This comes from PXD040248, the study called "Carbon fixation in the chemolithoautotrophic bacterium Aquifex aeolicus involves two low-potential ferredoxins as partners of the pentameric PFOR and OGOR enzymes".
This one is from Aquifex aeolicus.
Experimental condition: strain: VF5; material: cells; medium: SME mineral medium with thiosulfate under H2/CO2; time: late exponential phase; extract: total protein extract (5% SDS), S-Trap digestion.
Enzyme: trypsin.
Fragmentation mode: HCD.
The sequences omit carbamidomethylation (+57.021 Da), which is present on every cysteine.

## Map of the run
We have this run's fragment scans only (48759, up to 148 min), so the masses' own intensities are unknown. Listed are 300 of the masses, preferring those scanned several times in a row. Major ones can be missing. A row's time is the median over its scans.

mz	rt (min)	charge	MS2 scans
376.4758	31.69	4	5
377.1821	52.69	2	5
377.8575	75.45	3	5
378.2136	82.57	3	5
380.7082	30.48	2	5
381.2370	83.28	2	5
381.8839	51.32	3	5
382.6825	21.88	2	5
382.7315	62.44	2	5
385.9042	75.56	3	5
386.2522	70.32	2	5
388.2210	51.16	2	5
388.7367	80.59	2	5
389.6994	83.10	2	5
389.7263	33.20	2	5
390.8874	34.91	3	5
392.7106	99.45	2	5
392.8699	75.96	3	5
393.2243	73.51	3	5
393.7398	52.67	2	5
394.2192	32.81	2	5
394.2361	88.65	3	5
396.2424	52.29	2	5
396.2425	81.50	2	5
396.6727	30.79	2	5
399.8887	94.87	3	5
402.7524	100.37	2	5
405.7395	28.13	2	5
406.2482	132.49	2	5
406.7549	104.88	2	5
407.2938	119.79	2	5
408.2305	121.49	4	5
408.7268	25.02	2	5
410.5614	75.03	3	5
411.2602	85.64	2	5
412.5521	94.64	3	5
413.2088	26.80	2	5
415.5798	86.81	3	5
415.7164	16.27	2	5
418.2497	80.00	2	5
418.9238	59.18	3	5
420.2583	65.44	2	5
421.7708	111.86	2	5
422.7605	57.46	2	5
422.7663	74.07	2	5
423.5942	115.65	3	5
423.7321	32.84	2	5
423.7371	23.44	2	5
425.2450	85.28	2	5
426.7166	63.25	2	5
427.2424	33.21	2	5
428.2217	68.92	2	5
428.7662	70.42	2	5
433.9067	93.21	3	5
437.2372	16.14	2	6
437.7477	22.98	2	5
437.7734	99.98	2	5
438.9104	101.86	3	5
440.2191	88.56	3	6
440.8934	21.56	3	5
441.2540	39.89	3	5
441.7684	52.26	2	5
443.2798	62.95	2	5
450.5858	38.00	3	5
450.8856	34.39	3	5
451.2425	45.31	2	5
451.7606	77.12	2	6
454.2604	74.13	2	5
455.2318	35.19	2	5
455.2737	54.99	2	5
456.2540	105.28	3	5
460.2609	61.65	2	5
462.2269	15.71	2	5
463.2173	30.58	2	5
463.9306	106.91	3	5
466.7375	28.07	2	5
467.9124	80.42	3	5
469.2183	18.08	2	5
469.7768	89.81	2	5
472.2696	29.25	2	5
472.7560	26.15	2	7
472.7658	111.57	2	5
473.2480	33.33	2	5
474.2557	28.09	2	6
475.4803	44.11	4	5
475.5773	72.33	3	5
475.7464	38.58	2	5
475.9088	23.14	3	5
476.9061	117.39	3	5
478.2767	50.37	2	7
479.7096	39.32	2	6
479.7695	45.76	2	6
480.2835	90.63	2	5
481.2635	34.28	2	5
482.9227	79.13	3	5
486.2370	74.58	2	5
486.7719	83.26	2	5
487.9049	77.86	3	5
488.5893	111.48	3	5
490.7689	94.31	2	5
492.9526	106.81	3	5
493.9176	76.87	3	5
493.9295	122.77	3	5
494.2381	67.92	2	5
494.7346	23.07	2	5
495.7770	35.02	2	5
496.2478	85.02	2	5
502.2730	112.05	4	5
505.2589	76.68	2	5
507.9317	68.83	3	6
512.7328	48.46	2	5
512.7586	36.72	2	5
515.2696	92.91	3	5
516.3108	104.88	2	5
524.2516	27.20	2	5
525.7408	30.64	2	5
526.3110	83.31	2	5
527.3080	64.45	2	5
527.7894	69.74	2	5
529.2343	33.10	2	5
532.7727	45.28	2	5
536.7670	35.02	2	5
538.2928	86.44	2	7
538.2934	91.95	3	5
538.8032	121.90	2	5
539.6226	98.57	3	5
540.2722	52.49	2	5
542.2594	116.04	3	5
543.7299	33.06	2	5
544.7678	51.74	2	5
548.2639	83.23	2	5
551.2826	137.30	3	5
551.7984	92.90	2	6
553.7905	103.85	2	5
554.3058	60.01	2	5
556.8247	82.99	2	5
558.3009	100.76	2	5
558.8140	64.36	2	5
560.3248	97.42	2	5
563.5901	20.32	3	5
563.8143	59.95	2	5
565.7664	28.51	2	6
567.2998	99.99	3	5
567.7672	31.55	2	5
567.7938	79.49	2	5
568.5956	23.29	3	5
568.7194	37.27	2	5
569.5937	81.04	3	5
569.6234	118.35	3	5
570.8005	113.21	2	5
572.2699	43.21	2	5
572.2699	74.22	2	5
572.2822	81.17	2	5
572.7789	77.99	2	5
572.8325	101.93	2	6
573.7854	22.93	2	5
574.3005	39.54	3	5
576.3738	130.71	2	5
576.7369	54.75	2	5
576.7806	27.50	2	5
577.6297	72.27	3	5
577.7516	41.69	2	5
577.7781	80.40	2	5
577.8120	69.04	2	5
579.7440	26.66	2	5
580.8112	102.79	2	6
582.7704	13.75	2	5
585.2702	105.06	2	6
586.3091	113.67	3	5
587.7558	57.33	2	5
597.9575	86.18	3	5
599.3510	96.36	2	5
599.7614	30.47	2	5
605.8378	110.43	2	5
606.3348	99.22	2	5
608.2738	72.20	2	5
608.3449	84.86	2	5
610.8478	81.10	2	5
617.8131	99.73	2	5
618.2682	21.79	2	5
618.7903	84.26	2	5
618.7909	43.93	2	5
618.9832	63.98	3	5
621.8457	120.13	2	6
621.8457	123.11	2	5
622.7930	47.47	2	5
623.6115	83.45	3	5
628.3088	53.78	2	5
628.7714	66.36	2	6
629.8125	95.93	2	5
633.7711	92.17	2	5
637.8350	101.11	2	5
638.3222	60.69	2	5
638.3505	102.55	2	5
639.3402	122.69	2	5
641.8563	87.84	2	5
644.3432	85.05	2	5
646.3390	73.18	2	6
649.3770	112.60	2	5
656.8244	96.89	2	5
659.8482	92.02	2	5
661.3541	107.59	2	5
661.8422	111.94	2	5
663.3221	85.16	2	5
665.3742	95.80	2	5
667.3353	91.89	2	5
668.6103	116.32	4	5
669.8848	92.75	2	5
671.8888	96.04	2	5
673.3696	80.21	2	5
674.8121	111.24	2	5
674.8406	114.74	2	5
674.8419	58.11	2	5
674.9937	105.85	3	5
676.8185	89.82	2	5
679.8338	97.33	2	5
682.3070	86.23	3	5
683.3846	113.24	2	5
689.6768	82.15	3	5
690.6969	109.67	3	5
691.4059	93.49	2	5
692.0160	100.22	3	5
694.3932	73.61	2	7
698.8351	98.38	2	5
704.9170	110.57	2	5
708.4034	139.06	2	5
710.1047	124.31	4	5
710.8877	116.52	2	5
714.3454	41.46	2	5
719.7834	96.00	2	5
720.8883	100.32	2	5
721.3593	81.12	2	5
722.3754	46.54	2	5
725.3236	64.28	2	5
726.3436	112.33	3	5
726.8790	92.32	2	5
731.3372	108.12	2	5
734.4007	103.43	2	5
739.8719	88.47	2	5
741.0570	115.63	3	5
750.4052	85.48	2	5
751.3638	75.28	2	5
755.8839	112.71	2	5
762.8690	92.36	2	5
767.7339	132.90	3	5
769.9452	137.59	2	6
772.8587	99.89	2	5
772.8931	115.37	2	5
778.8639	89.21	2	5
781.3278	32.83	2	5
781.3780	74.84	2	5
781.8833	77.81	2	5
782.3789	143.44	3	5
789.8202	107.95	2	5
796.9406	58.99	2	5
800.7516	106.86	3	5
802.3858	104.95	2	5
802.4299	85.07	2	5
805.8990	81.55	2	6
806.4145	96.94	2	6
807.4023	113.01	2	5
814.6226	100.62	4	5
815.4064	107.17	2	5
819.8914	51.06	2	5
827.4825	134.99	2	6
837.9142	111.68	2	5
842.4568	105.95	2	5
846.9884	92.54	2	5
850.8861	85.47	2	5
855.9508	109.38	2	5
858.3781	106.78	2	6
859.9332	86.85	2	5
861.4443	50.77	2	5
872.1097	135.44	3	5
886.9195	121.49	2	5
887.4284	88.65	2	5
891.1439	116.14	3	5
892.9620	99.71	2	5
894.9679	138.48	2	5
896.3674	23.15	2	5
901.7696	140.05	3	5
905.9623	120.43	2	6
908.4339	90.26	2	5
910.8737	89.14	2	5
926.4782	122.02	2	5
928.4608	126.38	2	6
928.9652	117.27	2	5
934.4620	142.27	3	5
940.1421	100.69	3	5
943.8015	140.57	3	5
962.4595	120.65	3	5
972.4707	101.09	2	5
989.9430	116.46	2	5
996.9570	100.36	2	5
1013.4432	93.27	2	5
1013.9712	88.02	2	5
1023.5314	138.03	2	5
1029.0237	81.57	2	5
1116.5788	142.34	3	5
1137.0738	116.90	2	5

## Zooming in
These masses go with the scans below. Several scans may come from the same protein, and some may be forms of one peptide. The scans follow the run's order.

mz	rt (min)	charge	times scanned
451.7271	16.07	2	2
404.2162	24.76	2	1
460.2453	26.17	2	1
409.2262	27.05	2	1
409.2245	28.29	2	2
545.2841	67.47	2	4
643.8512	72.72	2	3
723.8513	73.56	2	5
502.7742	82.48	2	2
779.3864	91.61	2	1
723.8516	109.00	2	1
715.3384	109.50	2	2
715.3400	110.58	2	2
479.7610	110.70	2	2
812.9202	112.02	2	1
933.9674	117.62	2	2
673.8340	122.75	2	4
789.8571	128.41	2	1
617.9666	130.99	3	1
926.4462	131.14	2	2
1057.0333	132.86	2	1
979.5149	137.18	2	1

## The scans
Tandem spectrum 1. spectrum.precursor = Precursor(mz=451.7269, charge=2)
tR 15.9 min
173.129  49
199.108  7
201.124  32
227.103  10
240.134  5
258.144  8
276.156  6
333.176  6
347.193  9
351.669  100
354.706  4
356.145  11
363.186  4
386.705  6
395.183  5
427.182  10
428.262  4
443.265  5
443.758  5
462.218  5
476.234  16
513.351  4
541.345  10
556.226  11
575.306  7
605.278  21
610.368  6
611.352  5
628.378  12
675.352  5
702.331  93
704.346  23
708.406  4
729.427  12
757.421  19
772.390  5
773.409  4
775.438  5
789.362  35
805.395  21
Sequence: ISPEEAEK (confident)
From: PspA/IM30 family protein (aq_1345, O67361)
Peak annotations:
a2 173.129
int(PE-CO) 199.108
b2 201.124
int(PE) 227.103
y2-H2O 258.144
y2 276.156
y3 347.193
y6²⁺ 351.669
int(PEE) 356.145
y7²⁺ 395.183
int(PEEA) 427.182
y4 476.234
int(PEEAE) 556.226
y5 605.278
y6 702.331
y7 789.362

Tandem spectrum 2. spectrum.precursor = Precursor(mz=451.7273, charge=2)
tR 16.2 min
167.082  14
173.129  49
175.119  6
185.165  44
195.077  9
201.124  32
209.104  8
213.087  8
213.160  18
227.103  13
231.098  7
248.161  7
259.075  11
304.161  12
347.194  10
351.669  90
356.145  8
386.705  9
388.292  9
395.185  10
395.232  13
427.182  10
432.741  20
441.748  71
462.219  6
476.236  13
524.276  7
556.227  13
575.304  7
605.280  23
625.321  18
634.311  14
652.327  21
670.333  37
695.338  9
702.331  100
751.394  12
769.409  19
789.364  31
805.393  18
Same precursor as scan 1 and at about the same time. Shared peaks include that scan's b2, y3, y4, y5, y6, y6²⁺, y7 and y7²⁺.
Sequence: ISPEEAEK (confident)
From: PspA/IM30 family protein (aq_1345, O67361)
Peak annotations:
a2 173.129
b2 201.124
int(PE) 227.103
y3 347.194
y6²⁺ 351.669
int(PEE) 356.145
y7²⁺ 395.185
int(PEEA) 427.182
y4 476.236
int(PEEAE) 556.227
y5 605.280
y6 702.331
y7 789.364

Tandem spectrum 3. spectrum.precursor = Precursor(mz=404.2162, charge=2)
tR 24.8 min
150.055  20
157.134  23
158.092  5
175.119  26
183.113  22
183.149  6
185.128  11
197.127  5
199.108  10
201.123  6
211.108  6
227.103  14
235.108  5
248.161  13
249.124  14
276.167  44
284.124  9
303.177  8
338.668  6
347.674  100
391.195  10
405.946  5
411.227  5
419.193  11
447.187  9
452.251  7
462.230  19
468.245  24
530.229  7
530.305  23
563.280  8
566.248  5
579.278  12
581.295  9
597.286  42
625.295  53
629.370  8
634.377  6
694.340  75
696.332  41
Sequence: LPEGYTK (confident)
From: Uncharacterized protein aq_555 (aq_555, O66830)
Peak annotations:
a2 183.149
y2 248.161
int(PEG) 284.124
y6-H2O²⁺ 338.668
y6²⁺ 347.674
y3 411.227
int(PEGY) 447.187
y4 468.245
y5-H2O 579.278
y5 597.286
y6 694.340
Probable co-eluting peptide: LAYADTR (2+), giving y1 175.119, b2 185.128, y2 276.167, y3 391.195, y4 462.230, y5 625.295, y6 696.332

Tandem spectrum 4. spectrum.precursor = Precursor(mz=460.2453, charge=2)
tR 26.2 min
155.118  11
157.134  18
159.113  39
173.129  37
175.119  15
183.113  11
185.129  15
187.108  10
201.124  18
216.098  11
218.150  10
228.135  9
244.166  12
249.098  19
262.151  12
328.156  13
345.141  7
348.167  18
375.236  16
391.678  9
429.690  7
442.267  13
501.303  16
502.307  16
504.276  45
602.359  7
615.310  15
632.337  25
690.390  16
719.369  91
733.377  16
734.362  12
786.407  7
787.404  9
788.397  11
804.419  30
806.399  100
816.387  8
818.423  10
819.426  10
Sequence: LSSQELSR (confident)
From: L-seryl-tRNA(Sec) selenium transferase (selA, O67140)
Peak annotations:
a2 173.129
y1 175.119
b2-H2O 183.113
b2 201.124
int(SQ) 216.098
y2 262.151
int(SQE) 345.141
y3 375.236
y4 504.276
y5-NH3 615.310
y5 632.337
y6 719.369
y7-H2O 788.397
y7 806.399

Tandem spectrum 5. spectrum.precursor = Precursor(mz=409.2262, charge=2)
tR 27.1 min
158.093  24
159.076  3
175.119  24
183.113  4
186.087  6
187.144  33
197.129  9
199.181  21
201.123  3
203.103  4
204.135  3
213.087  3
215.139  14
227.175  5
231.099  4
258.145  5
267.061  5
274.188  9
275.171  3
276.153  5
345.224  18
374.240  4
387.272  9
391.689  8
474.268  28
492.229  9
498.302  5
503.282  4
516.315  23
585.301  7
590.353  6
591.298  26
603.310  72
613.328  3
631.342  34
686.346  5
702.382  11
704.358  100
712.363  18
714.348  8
Sequence: ITEEGLR (confident)
From: PspA/IM30 family protein (aq_1345, O67361)
Peak annotations:
y1-NH3 158.093
y1 175.119
a2 187.144
b2-H2O 197.129
int(TE-CO) 203.103
int(TE-H2O) 213.087
b2 215.139
int(TE) 231.099
y3 345.224
y4 474.268
y5-H2O 585.301
y5 603.310
y6-H2O 686.346
y6 704.358
Probable co-eluting peptide: NADELVR (2+), giving b2 186.087, y2 274.188, y3 387.272, y4 516.315, y5 631.342, y6 702.382

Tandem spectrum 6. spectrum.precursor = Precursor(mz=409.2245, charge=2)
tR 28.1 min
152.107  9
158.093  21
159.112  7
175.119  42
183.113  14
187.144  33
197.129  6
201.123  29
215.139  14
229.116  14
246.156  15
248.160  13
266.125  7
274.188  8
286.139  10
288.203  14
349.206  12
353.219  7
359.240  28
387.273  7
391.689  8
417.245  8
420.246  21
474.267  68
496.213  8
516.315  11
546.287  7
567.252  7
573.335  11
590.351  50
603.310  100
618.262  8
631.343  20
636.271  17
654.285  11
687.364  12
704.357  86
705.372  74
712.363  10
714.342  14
Sequence: LTGEELR (probable) / ITEEGLR (unlikely)
Different peptides fit this precursor.
From: Small ribosomal subunit biogenesis GTPase RsgA (rsgA, O66555)
Peak annotations (best match):
y1-NH3 158.093
y1 175.119
a2 187.144
b2-H2O 197.129
b2 215.139
y2 288.203
y3 417.245
y4 546.287
y5 603.310
y6 704.357
Probable co-eluting peptide: LDGIATTK (2+), giving y2 248.160, b3 286.139, y3 349.206, y4 420.246, y6 590.351, y7 705.372

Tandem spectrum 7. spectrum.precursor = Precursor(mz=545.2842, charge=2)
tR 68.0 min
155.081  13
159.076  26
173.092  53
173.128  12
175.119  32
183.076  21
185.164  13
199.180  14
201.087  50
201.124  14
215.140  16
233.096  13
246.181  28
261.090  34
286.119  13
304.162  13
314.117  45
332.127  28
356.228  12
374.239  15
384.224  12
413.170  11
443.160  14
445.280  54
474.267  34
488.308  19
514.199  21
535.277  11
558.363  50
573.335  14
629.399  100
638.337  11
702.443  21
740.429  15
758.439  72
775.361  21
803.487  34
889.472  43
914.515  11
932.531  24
Sequence: EAMEALAQVK (confident)
From: PspA/IM30 family protein (aq_1345, O67361)
Peak annotations:
a2 173.092
b2-H2O 183.076
b2 201.087
int(ME-CO) 233.096
y2 246.181
int(ME) 261.090
b3-H2O 314.117
b3 332.127
y3-H2O 356.228
y3 374.239
int(ALAQ) 384.224
b4-H2O 443.160
y4 445.280
b5-H2O 514.199
y5 558.363
y6 629.399
y7-H2O 740.429
y7 758.439
y8 889.472

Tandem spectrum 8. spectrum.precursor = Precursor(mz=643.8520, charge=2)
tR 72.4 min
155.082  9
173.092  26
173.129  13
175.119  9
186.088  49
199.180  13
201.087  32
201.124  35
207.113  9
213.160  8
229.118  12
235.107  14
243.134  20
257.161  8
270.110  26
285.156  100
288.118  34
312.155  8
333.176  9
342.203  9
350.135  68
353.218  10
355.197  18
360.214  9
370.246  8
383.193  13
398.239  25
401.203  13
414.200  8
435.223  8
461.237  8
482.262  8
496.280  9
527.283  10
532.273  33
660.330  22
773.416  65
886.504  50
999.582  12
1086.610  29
Sequence: AESLLLQAQEGK (confident)
From: PspA/IM30 family protein (aq_1345, O67361)
Peak annotations:
a2 173.092
int(SL-CO) 173.129
b2 201.087
int(SL) 201.124
b3-H2O 270.110
b3 288.118
y3 333.176
b4-H2O 383.193
b4 401.203
y4 461.237
b5-H2O 496.280
y5 532.273
y6 660.330
y7 773.416
y8 886.504
y9 999.582
y10 1086.610

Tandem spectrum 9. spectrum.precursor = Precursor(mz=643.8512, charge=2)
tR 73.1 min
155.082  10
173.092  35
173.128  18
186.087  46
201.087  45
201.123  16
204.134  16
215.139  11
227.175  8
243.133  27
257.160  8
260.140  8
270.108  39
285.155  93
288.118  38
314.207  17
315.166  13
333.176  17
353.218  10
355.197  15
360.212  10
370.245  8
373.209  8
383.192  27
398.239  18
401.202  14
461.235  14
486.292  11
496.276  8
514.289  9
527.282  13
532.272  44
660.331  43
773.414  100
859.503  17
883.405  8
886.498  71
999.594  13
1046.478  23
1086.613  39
The same precursor as scan 8. Shared peaks include scan 8's b4, y3, y4, y5, y6, y7, y8 and y10.
Sequence: AESLLLQAQEGK (confident)
From: PspA/IM30 family protein (aq_1345, O67361)
Peak annotations:
a2 173.092
int(SL-CO) 173.128
b2 201.087
int(SL) 201.123
y2 204.134
int(LL) 227.175
b3-H2O 270.108
b3 288.118
int(SLL) 314.207
y3-H2O 315.166
y3 333.176
a4 373.209
b4-H2O 383.192
b4 401.202
y4 461.235
a5 486.292
b5-H2O 496.276
b5 514.289
y5 532.272
y6 660.331
y7 773.414
y8 886.498
y10 1086.613

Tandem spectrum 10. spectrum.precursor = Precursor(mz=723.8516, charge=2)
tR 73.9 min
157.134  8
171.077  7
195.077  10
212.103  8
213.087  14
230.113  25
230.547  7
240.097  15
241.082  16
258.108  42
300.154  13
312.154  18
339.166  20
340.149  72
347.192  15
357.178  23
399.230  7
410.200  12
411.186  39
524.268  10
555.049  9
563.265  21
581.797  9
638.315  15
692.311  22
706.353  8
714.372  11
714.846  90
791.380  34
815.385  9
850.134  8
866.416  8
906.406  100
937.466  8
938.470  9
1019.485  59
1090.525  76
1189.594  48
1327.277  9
Sequence: QEVALDVESEAEK (confident)
From: PspA/IM30 family protein (aq_1345, O67361)
Peak annotations:
a2 230.113
b2-H2O 240.097
b2-NH3 241.082
b2 258.108
int(EVA) 300.154
b3-H2O 339.166
b3-NH3 340.149
y3 347.192
b3 357.178
b4-H2O 410.200
b4-NH3 411.186
b5-NH3 524.268
y5 563.265
b6-H2O 638.315
y6 692.311
p-H2O²⁺ 714.846
y7 791.380
b8-H2O 866.416
y8 906.406
y9 1019.485
y10 1090.525
y11 1189.594

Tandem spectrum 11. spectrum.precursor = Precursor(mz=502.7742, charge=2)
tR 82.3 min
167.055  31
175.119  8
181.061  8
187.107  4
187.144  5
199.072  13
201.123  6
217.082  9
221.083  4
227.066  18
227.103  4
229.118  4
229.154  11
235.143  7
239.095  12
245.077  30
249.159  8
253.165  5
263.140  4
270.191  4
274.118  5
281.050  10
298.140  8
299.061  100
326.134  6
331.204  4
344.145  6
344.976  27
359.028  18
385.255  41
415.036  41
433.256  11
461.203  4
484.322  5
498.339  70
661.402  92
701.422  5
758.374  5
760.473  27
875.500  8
Sequence: YEDIPVIR (probable)
From: L-seryl-tRNA(Sec) selenium transferase (selA, O67140)
Peak annotations:
y1 175.119
y2-H2O 270.191
y4 484.322

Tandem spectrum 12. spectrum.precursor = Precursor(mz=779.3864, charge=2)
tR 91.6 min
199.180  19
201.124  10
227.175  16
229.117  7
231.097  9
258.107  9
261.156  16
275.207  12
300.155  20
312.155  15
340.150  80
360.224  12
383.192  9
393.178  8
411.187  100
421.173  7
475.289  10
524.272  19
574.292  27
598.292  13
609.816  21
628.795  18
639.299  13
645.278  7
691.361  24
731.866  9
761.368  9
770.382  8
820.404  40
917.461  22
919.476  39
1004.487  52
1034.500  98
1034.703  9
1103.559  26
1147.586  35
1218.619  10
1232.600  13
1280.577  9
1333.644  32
Sequence: (-17.03)-QEVALDVESEAEKK (confident)
From: PspA/IM30 family protein (aq_1345, O67361)
Peak annotations:
int(EV-CO) 201.124
int(EV) 229.117
y2 275.207
int(EVA) 300.155
a3 312.155
b3 340.150
a4 383.192
b4-H2O 393.178
b4 411.187
y4 475.289
b5 524.272
y10²⁺ 574.292
y11²⁺ 609.816
b6 639.299
y6 691.361
p-H2O²⁺ 770.382
y7 820.404
y8 919.476
y9 1034.500
y10 1147.586
y11 1218.619

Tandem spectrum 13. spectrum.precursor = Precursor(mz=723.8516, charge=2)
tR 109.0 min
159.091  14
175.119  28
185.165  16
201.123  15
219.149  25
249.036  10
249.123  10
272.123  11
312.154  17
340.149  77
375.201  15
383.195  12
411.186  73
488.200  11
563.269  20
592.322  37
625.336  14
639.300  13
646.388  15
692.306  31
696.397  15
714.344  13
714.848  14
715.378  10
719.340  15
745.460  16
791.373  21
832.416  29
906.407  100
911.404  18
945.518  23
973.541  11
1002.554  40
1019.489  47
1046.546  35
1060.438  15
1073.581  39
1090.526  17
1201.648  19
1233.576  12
The same precursor as scan 10, but 35 min later. Recurring here: that scan's y5, y6, y7, y8, y9 and y10.
Sequence: QEVALDVESEAEK (confident)
From: PspA/IM30 family protein (aq_1345, O67361)
Peak annotations:
b3-NH3 340.149
b4-NH3 411.186
y5 563.269
b6-NH3 639.300
y6 692.306
p-H2O²⁺ 714.848
y7 791.373
y8 906.407
y9 1019.489
y10 1090.526

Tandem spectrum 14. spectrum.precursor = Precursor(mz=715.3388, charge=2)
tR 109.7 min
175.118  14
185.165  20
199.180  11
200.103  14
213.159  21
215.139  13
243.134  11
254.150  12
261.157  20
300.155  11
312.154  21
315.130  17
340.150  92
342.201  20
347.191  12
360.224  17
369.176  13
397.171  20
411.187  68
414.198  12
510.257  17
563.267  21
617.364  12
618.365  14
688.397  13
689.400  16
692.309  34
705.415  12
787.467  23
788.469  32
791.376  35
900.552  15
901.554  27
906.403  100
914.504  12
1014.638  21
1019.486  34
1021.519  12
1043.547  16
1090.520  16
Compared with scan 10, the neutral mass is about 17.03 Da lighter. Shared peaks include that scan's y3, y5, y6, y7, y8, y9 and y10. Shifted by that mass: that scan's b3 to 340.150.
Sequence: (-17.03)-QEVALDVESEAEK (confident)
From: PspA/IM30 family protein (aq_1345, O67361)
Peak annotations:
int(EVA) 300.155
a3 312.154
b3 340.150
y3 347.191
b4 411.187
y5 563.267
y6 692.309
y7 791.376
y8 906.403
y9 1019.486
y10 1090.520
Probable co-eluting peptide: QADVLIVAGTVVNK (2+), giving b2 200.103, y2 261.157, b3 315.130, y3 360.224, b4 414.198, y6 617.364, y7 688.397, y8 787.467, y9 900.552

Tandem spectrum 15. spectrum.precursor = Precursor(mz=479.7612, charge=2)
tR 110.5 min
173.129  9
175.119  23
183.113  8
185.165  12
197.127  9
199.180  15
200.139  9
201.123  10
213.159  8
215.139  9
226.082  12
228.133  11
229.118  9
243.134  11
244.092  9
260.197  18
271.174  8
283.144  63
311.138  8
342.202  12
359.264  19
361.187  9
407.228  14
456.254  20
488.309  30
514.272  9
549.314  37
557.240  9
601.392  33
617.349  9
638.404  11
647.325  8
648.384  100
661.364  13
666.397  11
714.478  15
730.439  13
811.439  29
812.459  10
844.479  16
Sequence: FYVNFIR (confident)
From: Uncharacterized protein aq_555 (aq_555, O66830)
Peak annotations:
y1 175.119
y2-NH3 271.174
a2 283.144
b2 311.138
int(VNF) 361.187
y4 549.314
y5 648.384
y6 811.439

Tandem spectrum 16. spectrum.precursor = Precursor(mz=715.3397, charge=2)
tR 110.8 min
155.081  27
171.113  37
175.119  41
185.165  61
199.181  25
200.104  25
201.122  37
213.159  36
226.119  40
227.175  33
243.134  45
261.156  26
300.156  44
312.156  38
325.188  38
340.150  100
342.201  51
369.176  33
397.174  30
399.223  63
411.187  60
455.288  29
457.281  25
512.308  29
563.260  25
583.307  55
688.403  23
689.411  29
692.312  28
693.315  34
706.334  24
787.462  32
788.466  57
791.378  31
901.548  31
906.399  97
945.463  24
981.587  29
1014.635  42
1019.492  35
Same precursor as scan 14. Recurring here: scan 14's b3, b4, y5, y6, y7, y8 and y9.
Sequence: (-17.03)-QEVALDVESEAEK (confident)
From: PspA/IM30 family protein (aq_1345, O67361)
Peak annotations:
int(EVA) 300.156
a3 312.156
b3 340.150
int(VALD) 399.223
b4 411.187
y5 563.260
y6 692.312
p-H2O²⁺ 706.334
y7 791.378
y8 906.399
y9 1019.492

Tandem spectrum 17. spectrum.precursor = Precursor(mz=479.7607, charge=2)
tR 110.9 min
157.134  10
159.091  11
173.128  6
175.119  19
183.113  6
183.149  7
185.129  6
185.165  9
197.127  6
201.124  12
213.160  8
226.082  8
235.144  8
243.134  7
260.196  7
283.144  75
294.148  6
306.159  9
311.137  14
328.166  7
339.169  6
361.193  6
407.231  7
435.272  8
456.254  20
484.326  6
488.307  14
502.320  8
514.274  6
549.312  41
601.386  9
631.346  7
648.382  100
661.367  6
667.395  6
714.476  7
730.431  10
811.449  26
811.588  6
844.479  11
Same precursor as scan 15 and at about the same time. Shared peaks include scan 15's b2, y1, y4, y5 and y6.
Sequence: FYVNFIR (confident)
From: Uncharacterized protein aq_555 (aq_555, O66830)
Peak annotations:
y1 175.119
a2 283.144
b2 311.137
y3 435.272
y4 549.312
y5-NH3 631.346
y5 648.382
y6 811.449

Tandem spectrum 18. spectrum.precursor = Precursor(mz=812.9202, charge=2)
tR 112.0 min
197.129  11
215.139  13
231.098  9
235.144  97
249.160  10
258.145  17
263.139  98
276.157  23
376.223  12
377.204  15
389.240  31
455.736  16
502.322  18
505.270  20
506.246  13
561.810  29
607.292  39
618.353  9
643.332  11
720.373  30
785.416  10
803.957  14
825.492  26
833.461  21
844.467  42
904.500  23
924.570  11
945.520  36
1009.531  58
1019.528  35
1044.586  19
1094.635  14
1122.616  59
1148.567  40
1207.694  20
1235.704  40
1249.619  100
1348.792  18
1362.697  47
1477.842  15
Sequence: VYITEDALITETEK (confident)
From: Uncharacterized protein aq_555 (aq_555, O66830)
Peak annotations:
int(IT-H2O) 197.129
int(IT) 215.139
int(TE) 231.098
a2 235.144
y2-H2O 258.145
b2 263.139
y2 276.157
b3 376.223
y3 377.204
y4 506.246
y5 607.292
y6 720.373
y7 833.461
y8 904.500
y9 1019.528
y10 1148.567
y11 1249.619
y12 1362.697
Probable co-eluting peptide: RVEEEGLPVIILEK (2+), giving y3 389.240, y4 502.322, b9 1009.531, b10 1122.616, b11 1235.704, b12 1348.792

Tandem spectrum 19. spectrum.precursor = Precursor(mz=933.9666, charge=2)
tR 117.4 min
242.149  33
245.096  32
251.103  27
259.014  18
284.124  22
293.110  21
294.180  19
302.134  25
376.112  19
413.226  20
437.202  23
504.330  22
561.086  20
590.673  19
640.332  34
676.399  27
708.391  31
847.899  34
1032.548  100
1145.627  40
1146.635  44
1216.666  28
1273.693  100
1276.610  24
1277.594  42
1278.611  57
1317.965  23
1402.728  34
Sequence: VSDYEGAINQNTALLMK (confident)
From: L-seryl-tRNA(Sec) selenium transferase (selA, O67140)
Peak annotations:
int(GAI) 242.149
b3-H2O 284.124
int(YE) 293.110
b3 302.134
y4 504.330
y6 676.399
y9 1032.548
y10 1145.627
y10 isotope 1146.635
y11 1216.666
y12 1273.693
y13 1402.728

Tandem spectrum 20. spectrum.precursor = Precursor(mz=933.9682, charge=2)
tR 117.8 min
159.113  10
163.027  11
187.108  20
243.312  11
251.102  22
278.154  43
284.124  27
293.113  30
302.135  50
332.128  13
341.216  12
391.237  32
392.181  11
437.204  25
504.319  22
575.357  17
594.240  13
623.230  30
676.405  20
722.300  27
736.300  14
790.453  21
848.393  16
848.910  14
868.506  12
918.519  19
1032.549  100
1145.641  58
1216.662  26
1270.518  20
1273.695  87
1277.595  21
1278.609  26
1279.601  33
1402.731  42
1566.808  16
The same precursor as scan 19 and at about the same time. The peaks in common include scan 19's b3, y4, y6, y9, y10, y11, y12 and y13.
Sequence: VSDYEGAINQNTALLMK (confident)
From: L-seryl-tRNA(Sec) selenium transferase (selA, O67140)
Peak annotations:
a2 159.113
b2 187.108
y2 278.154
b3-H2O 284.124
int(YE) 293.113
b3 302.135
y3 391.237
y4 504.319
y5 575.357
b5 594.240
y6 676.405
b7 722.300
y7 790.453
y9 1032.549
y10 1145.641
y11 1216.662
y12 1273.695
y13 1402.731

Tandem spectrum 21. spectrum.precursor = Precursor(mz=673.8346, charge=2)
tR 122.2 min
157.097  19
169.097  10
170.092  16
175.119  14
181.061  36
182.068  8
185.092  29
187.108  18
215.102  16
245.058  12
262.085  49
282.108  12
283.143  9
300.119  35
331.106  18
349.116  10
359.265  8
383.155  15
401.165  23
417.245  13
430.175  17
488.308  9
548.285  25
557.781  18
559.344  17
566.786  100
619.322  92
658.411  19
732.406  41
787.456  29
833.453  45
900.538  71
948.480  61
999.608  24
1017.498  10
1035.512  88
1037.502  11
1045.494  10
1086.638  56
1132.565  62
Sequence: VDPSDTIAMLER (confident)
From: PspA/IM30 family protein (aq_1345, O67361)
Peak annotations:
int(PS-CO) 157.097
y1 175.119
int(PS) 185.092
a2 187.108
b2 215.102
int(DPS-H2O) 282.108
int(DPS) 300.119
int(PSDT) 401.165
y3 417.245
y4 548.285
y10-H2O²⁺ 557.781
y10²⁺ 566.786
y5 619.322
y6 732.406
y7 833.453
y8 948.480
y9-H2O 1017.498
y9 1035.512
y10 1132.565
Probable co-eluting peptide: NM(+15.99)SVLEVAELVK (2+), giving b2 262.085, b3 349.116, y3 359.265, y4 488.308, y5 559.344, y6 658.411, y7 787.456, y8 900.538, y9 999.608, y10 1086.638

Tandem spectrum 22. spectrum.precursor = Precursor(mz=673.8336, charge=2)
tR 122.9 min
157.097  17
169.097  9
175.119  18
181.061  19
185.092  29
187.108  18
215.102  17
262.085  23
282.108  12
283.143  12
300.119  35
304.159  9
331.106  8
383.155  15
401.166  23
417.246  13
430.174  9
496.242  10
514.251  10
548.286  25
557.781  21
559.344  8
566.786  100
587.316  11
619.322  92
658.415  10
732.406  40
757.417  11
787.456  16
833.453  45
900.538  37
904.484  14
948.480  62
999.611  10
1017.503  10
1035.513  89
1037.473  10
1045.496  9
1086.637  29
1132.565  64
The same precursor as scan 21. Recurring here: that scan's y4, y5, y6, y7, y8, y9, y10 and y10²⁺.
Sequence: VDPSDTIAMLER (confident)
From: PspA/IM30 family protein (aq_1345, O67361)
Peak annotations:
int(PS-CO) 157.097
y1 175.119
int(PS) 185.092
a2 187.108
b2 215.102
int(DPS-H2O) 282.108
int(DPS) 300.119
y2 304.159
int(PSDT) 401.166
y3 417.246
int(PSDTI) 514.251
y4 548.286
y10-H2O²⁺ 557.781
y10²⁺ 566.786
y5 619.322
y6 732.406
y7 833.453
y8 948.480
y9-H2O 1017.503
y9 1035.513
y10 1132.565
Probable co-eluting peptide: NM(+15.99)SVLEVAELVK (2+), giving b2 262.085, y5 559.344, y6 658.415, y7 787.456, y8 900.538, y9 999.611, y10 1086.637

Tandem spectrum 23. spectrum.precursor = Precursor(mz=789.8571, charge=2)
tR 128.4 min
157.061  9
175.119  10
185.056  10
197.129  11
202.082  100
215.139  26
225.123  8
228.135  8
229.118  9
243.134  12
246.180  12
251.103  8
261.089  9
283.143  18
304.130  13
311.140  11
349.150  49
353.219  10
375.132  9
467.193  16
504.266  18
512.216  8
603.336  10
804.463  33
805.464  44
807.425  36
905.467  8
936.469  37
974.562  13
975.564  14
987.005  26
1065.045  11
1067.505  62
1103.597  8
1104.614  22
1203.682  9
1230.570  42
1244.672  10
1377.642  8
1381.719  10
Sequence: SNFYMEGFVEEVK (confident)
From: L-seryl-tRNA(Sec) selenium transferase (selA, O67140)
Peak annotations:
b2-NH3 185.056
b2 202.082
int(VE) 229.118
y2 246.180
int(ME) 261.089
int(FY-CO) 283.143
int(FY) 311.140
b3 349.150
y4 504.266
b4 512.216
y5 603.336
y7 807.425
y8 936.469
y9 1067.505
y10 1230.570
y11 1377.642

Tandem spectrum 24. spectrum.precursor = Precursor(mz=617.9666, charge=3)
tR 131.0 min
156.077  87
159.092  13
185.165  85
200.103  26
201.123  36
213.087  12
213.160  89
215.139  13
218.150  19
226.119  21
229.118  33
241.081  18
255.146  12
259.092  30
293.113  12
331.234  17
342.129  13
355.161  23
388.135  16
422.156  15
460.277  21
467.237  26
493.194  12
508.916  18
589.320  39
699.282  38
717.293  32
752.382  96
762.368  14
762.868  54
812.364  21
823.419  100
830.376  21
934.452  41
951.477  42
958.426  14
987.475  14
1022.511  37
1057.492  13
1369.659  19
Sequence: VEEEETLAQAYEELAK (confident)
From: PspA/IM30 family protein (aq_1345, O67361)
Peak annotations:
int(AQ) 200.103
a2 201.123
int(TL) 215.139
y2 218.150
b2 229.118
int(EE-H2O) 241.081
int(EE) 259.092
int(YE) 293.113
y3 331.234
int(EEE) 388.135
int(YEE) 422.156
y4 460.277
y8-H2O²⁺ 467.237
int(AYEE) 493.194
y5 589.320
b6-H2O 699.282
b6 717.293
y6 752.382
b7-H2O 812.364
y7 823.419
b7 830.376
y8-NH3 934.452
y8 951.477
y9 1022.511

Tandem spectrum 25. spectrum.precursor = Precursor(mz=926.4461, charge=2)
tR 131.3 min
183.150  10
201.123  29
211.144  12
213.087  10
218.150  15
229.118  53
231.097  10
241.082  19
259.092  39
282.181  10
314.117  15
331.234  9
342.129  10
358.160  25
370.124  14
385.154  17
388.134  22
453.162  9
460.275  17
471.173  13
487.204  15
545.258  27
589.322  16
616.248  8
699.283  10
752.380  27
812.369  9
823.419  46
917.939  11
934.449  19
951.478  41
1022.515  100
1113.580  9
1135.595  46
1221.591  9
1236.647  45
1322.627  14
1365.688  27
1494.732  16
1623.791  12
Same neutral mass as scan 24, in a different charge state and at about the same time. The peaks in common include that scan's y2, y3, y4, y5, y6, y7, y8 and y9.
Sequence: VEEEETLAQAYEELAK (confident)
From: PspA/IM30 family protein (aq_1345, O67361)
Peak annotations:
a2 201.123
int(ET-H2O) 213.087
y2 218.150
b2 229.118
int(ET) 231.097
int(EE-H2O) 241.082
int(EE) 259.092
y3 331.234
b3 358.160
int(EEE-H2O) 370.124
int(EEE) 388.134
y4 460.275
b4 487.204
y5 589.322
b5 616.248
b6-H2O 699.283
y6 752.380
b7-H2O 812.369
y7 823.419
p-NH3²⁺ 917.939
y8-NH3 934.449
y8 951.478
y9 1022.515
y10 1135.595
y11 1236.647
y12 1365.688
y13 1494.732

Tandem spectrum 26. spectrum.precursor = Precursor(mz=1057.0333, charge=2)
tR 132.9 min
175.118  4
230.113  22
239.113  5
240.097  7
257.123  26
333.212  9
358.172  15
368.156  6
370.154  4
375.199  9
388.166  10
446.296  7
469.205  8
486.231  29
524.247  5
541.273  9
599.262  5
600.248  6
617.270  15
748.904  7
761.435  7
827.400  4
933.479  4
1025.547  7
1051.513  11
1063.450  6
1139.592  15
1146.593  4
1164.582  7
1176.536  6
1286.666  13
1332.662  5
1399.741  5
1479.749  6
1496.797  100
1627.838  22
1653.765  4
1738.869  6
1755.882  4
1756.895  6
Sequence: TQQQMPLFNTYSEVISVK (confident)
From: Uncharacterized protein aq_555 (aq_555, O66830)
Peak annotations:
b2 230.113
int(QQ) 257.123
y3 333.212
b3 358.172
int(LFN) 375.199
int(QQM) 388.166
y4 446.296
b4-NH3 469.205
b4 486.231
b5-H2O 599.262
b5-NH3 600.248
b5 617.270
y13²⁺ 748.904
y7 761.435
b7 827.400
y16-H2O²⁺ 933.479
y9 1025.547
y10 1139.592
y11 1286.666
y12 1399.741
y13 1496.797
y14 1627.838
y15-NH3 1738.869
y15 1755.882
y15 isotope 1756.895
Probable co-eluting peptide: LSEMGVGTYLGELDEETDR (2+), giving y1 175.118, b10 1051.513, y9 1063.450, y10 1176.536, y15 1653.765

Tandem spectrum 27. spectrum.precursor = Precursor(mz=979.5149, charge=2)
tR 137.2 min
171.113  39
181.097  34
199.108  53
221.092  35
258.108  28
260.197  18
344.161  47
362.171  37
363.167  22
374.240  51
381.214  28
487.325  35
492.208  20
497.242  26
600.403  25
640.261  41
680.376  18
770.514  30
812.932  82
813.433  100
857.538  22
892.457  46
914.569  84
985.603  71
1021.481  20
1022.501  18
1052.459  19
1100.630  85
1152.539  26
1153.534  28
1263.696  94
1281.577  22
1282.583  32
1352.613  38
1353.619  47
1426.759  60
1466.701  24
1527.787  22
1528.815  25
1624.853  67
Sequence: YGIPTYYDAGSGLLINLK (confident)
From: L-seryl-tRNA(Sec) selenium transferase (selA, O67140)
Peak annotations:
int(GI) 171.113
int(PT-H2O) 181.097
int(PT) 199.108
b2 221.092
y2 260.197
int(PTY-H2O) 344.161
int(PTY) 362.171
y3 374.240
y4 487.325
y5 600.403
int(PTYYD) 640.261
y7 770.514
y15²⁺ 812.932
y15²⁺ isotope 813.433
y8 857.538
y9 914.569
y10 985.603
y11 1100.630
y12 1263.696
y13 1426.759
y15 1624.853
Probable co-eluting peptide: YAQELAEMEPDWISFK (2+), giving b3 363.167, y3 381.214, b4 492.208, y5 680.376, y7 892.457, y9 1152.539, y10 1281.577, y11 1352.613

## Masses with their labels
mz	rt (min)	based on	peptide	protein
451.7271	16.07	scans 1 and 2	ISPEEAEK	PspA/IM30 family protein (O67361)
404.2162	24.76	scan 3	LPEGYTK	aq_555
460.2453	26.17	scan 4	LSSQELSR	selA
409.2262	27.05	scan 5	ITEEGLR	PspA/IM30 family protein (O67361)
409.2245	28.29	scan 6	LTGEELR	rsgA
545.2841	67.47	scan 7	EAMEALAQVK	PspA/IM30 family protein (O67361)
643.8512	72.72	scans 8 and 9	AESLLLQAQEGK	PspA/IM30 family protein (O67361)
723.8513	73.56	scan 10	QEVALDVESEAEK	PspA/IM30 family protein (O67361)
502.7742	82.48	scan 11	YEDIPVIR	selA
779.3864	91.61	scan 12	(-17.03)-QEVALDVESEAEKK	PspA/IM30 family protein (O67361)
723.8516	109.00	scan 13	QEVALDVESEAEK	PspA/IM30 family protein (O67361)
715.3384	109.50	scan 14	(-17.03)-QEVALDVESEAEK	PspA/IM30 family protein (O67361)
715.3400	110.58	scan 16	(-17.03)-QEVALDVESEAEK	PspA/IM30 family protein (O67361)
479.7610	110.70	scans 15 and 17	FYVNFIR	aq_555
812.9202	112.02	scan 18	VYITEDALITETEK	aq_555
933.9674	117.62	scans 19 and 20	VSDYEGAINQNTALLMK	selA
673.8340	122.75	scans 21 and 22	VDPSDTIAMLER	PspA/IM30 family protein (O67361)
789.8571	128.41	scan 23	SNFYMEGFVEEVK	selA
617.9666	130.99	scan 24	VEEEETLAQAYEELAK	PspA/IM30 family protein (O67361)
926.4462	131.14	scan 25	VEEEETLAQAYEELAK	PspA/IM30 family protein (O67361)
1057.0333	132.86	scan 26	TQQQMPLFNTYSEVISVK	aq_555
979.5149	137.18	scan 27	YGIPTYYDAGSGLLINLK	selA

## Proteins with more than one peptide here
- Scans 1, 2, 5, 7, 8, 9, 10, 12, 13, 14, 16, 21, 22, 24 and 25: 8 peptides of PspA/IM30 family protein (aq_1345, O67361). These scans cover residues 29-35, 43-52, 76-95, 169-180 and 185-214 of its 234 residues.
- Scans 3, 15, 17, 18 and 26: 4 peptides of Uncharacterized protein aq_555 (aq_555, O66830). These scans cover residues 71-84, 190-196, 231-248 and 259-265 of its 267 residues.
- Scans 4, 11, 19, 20, 23 and 27: 5 peptides of L-seryl-tRNA(Sec) selenium transferase (selA, O67140). These scans cover residues 197-213, 217-229, 240-257, 336-343 and 402-409 of its 452 residues.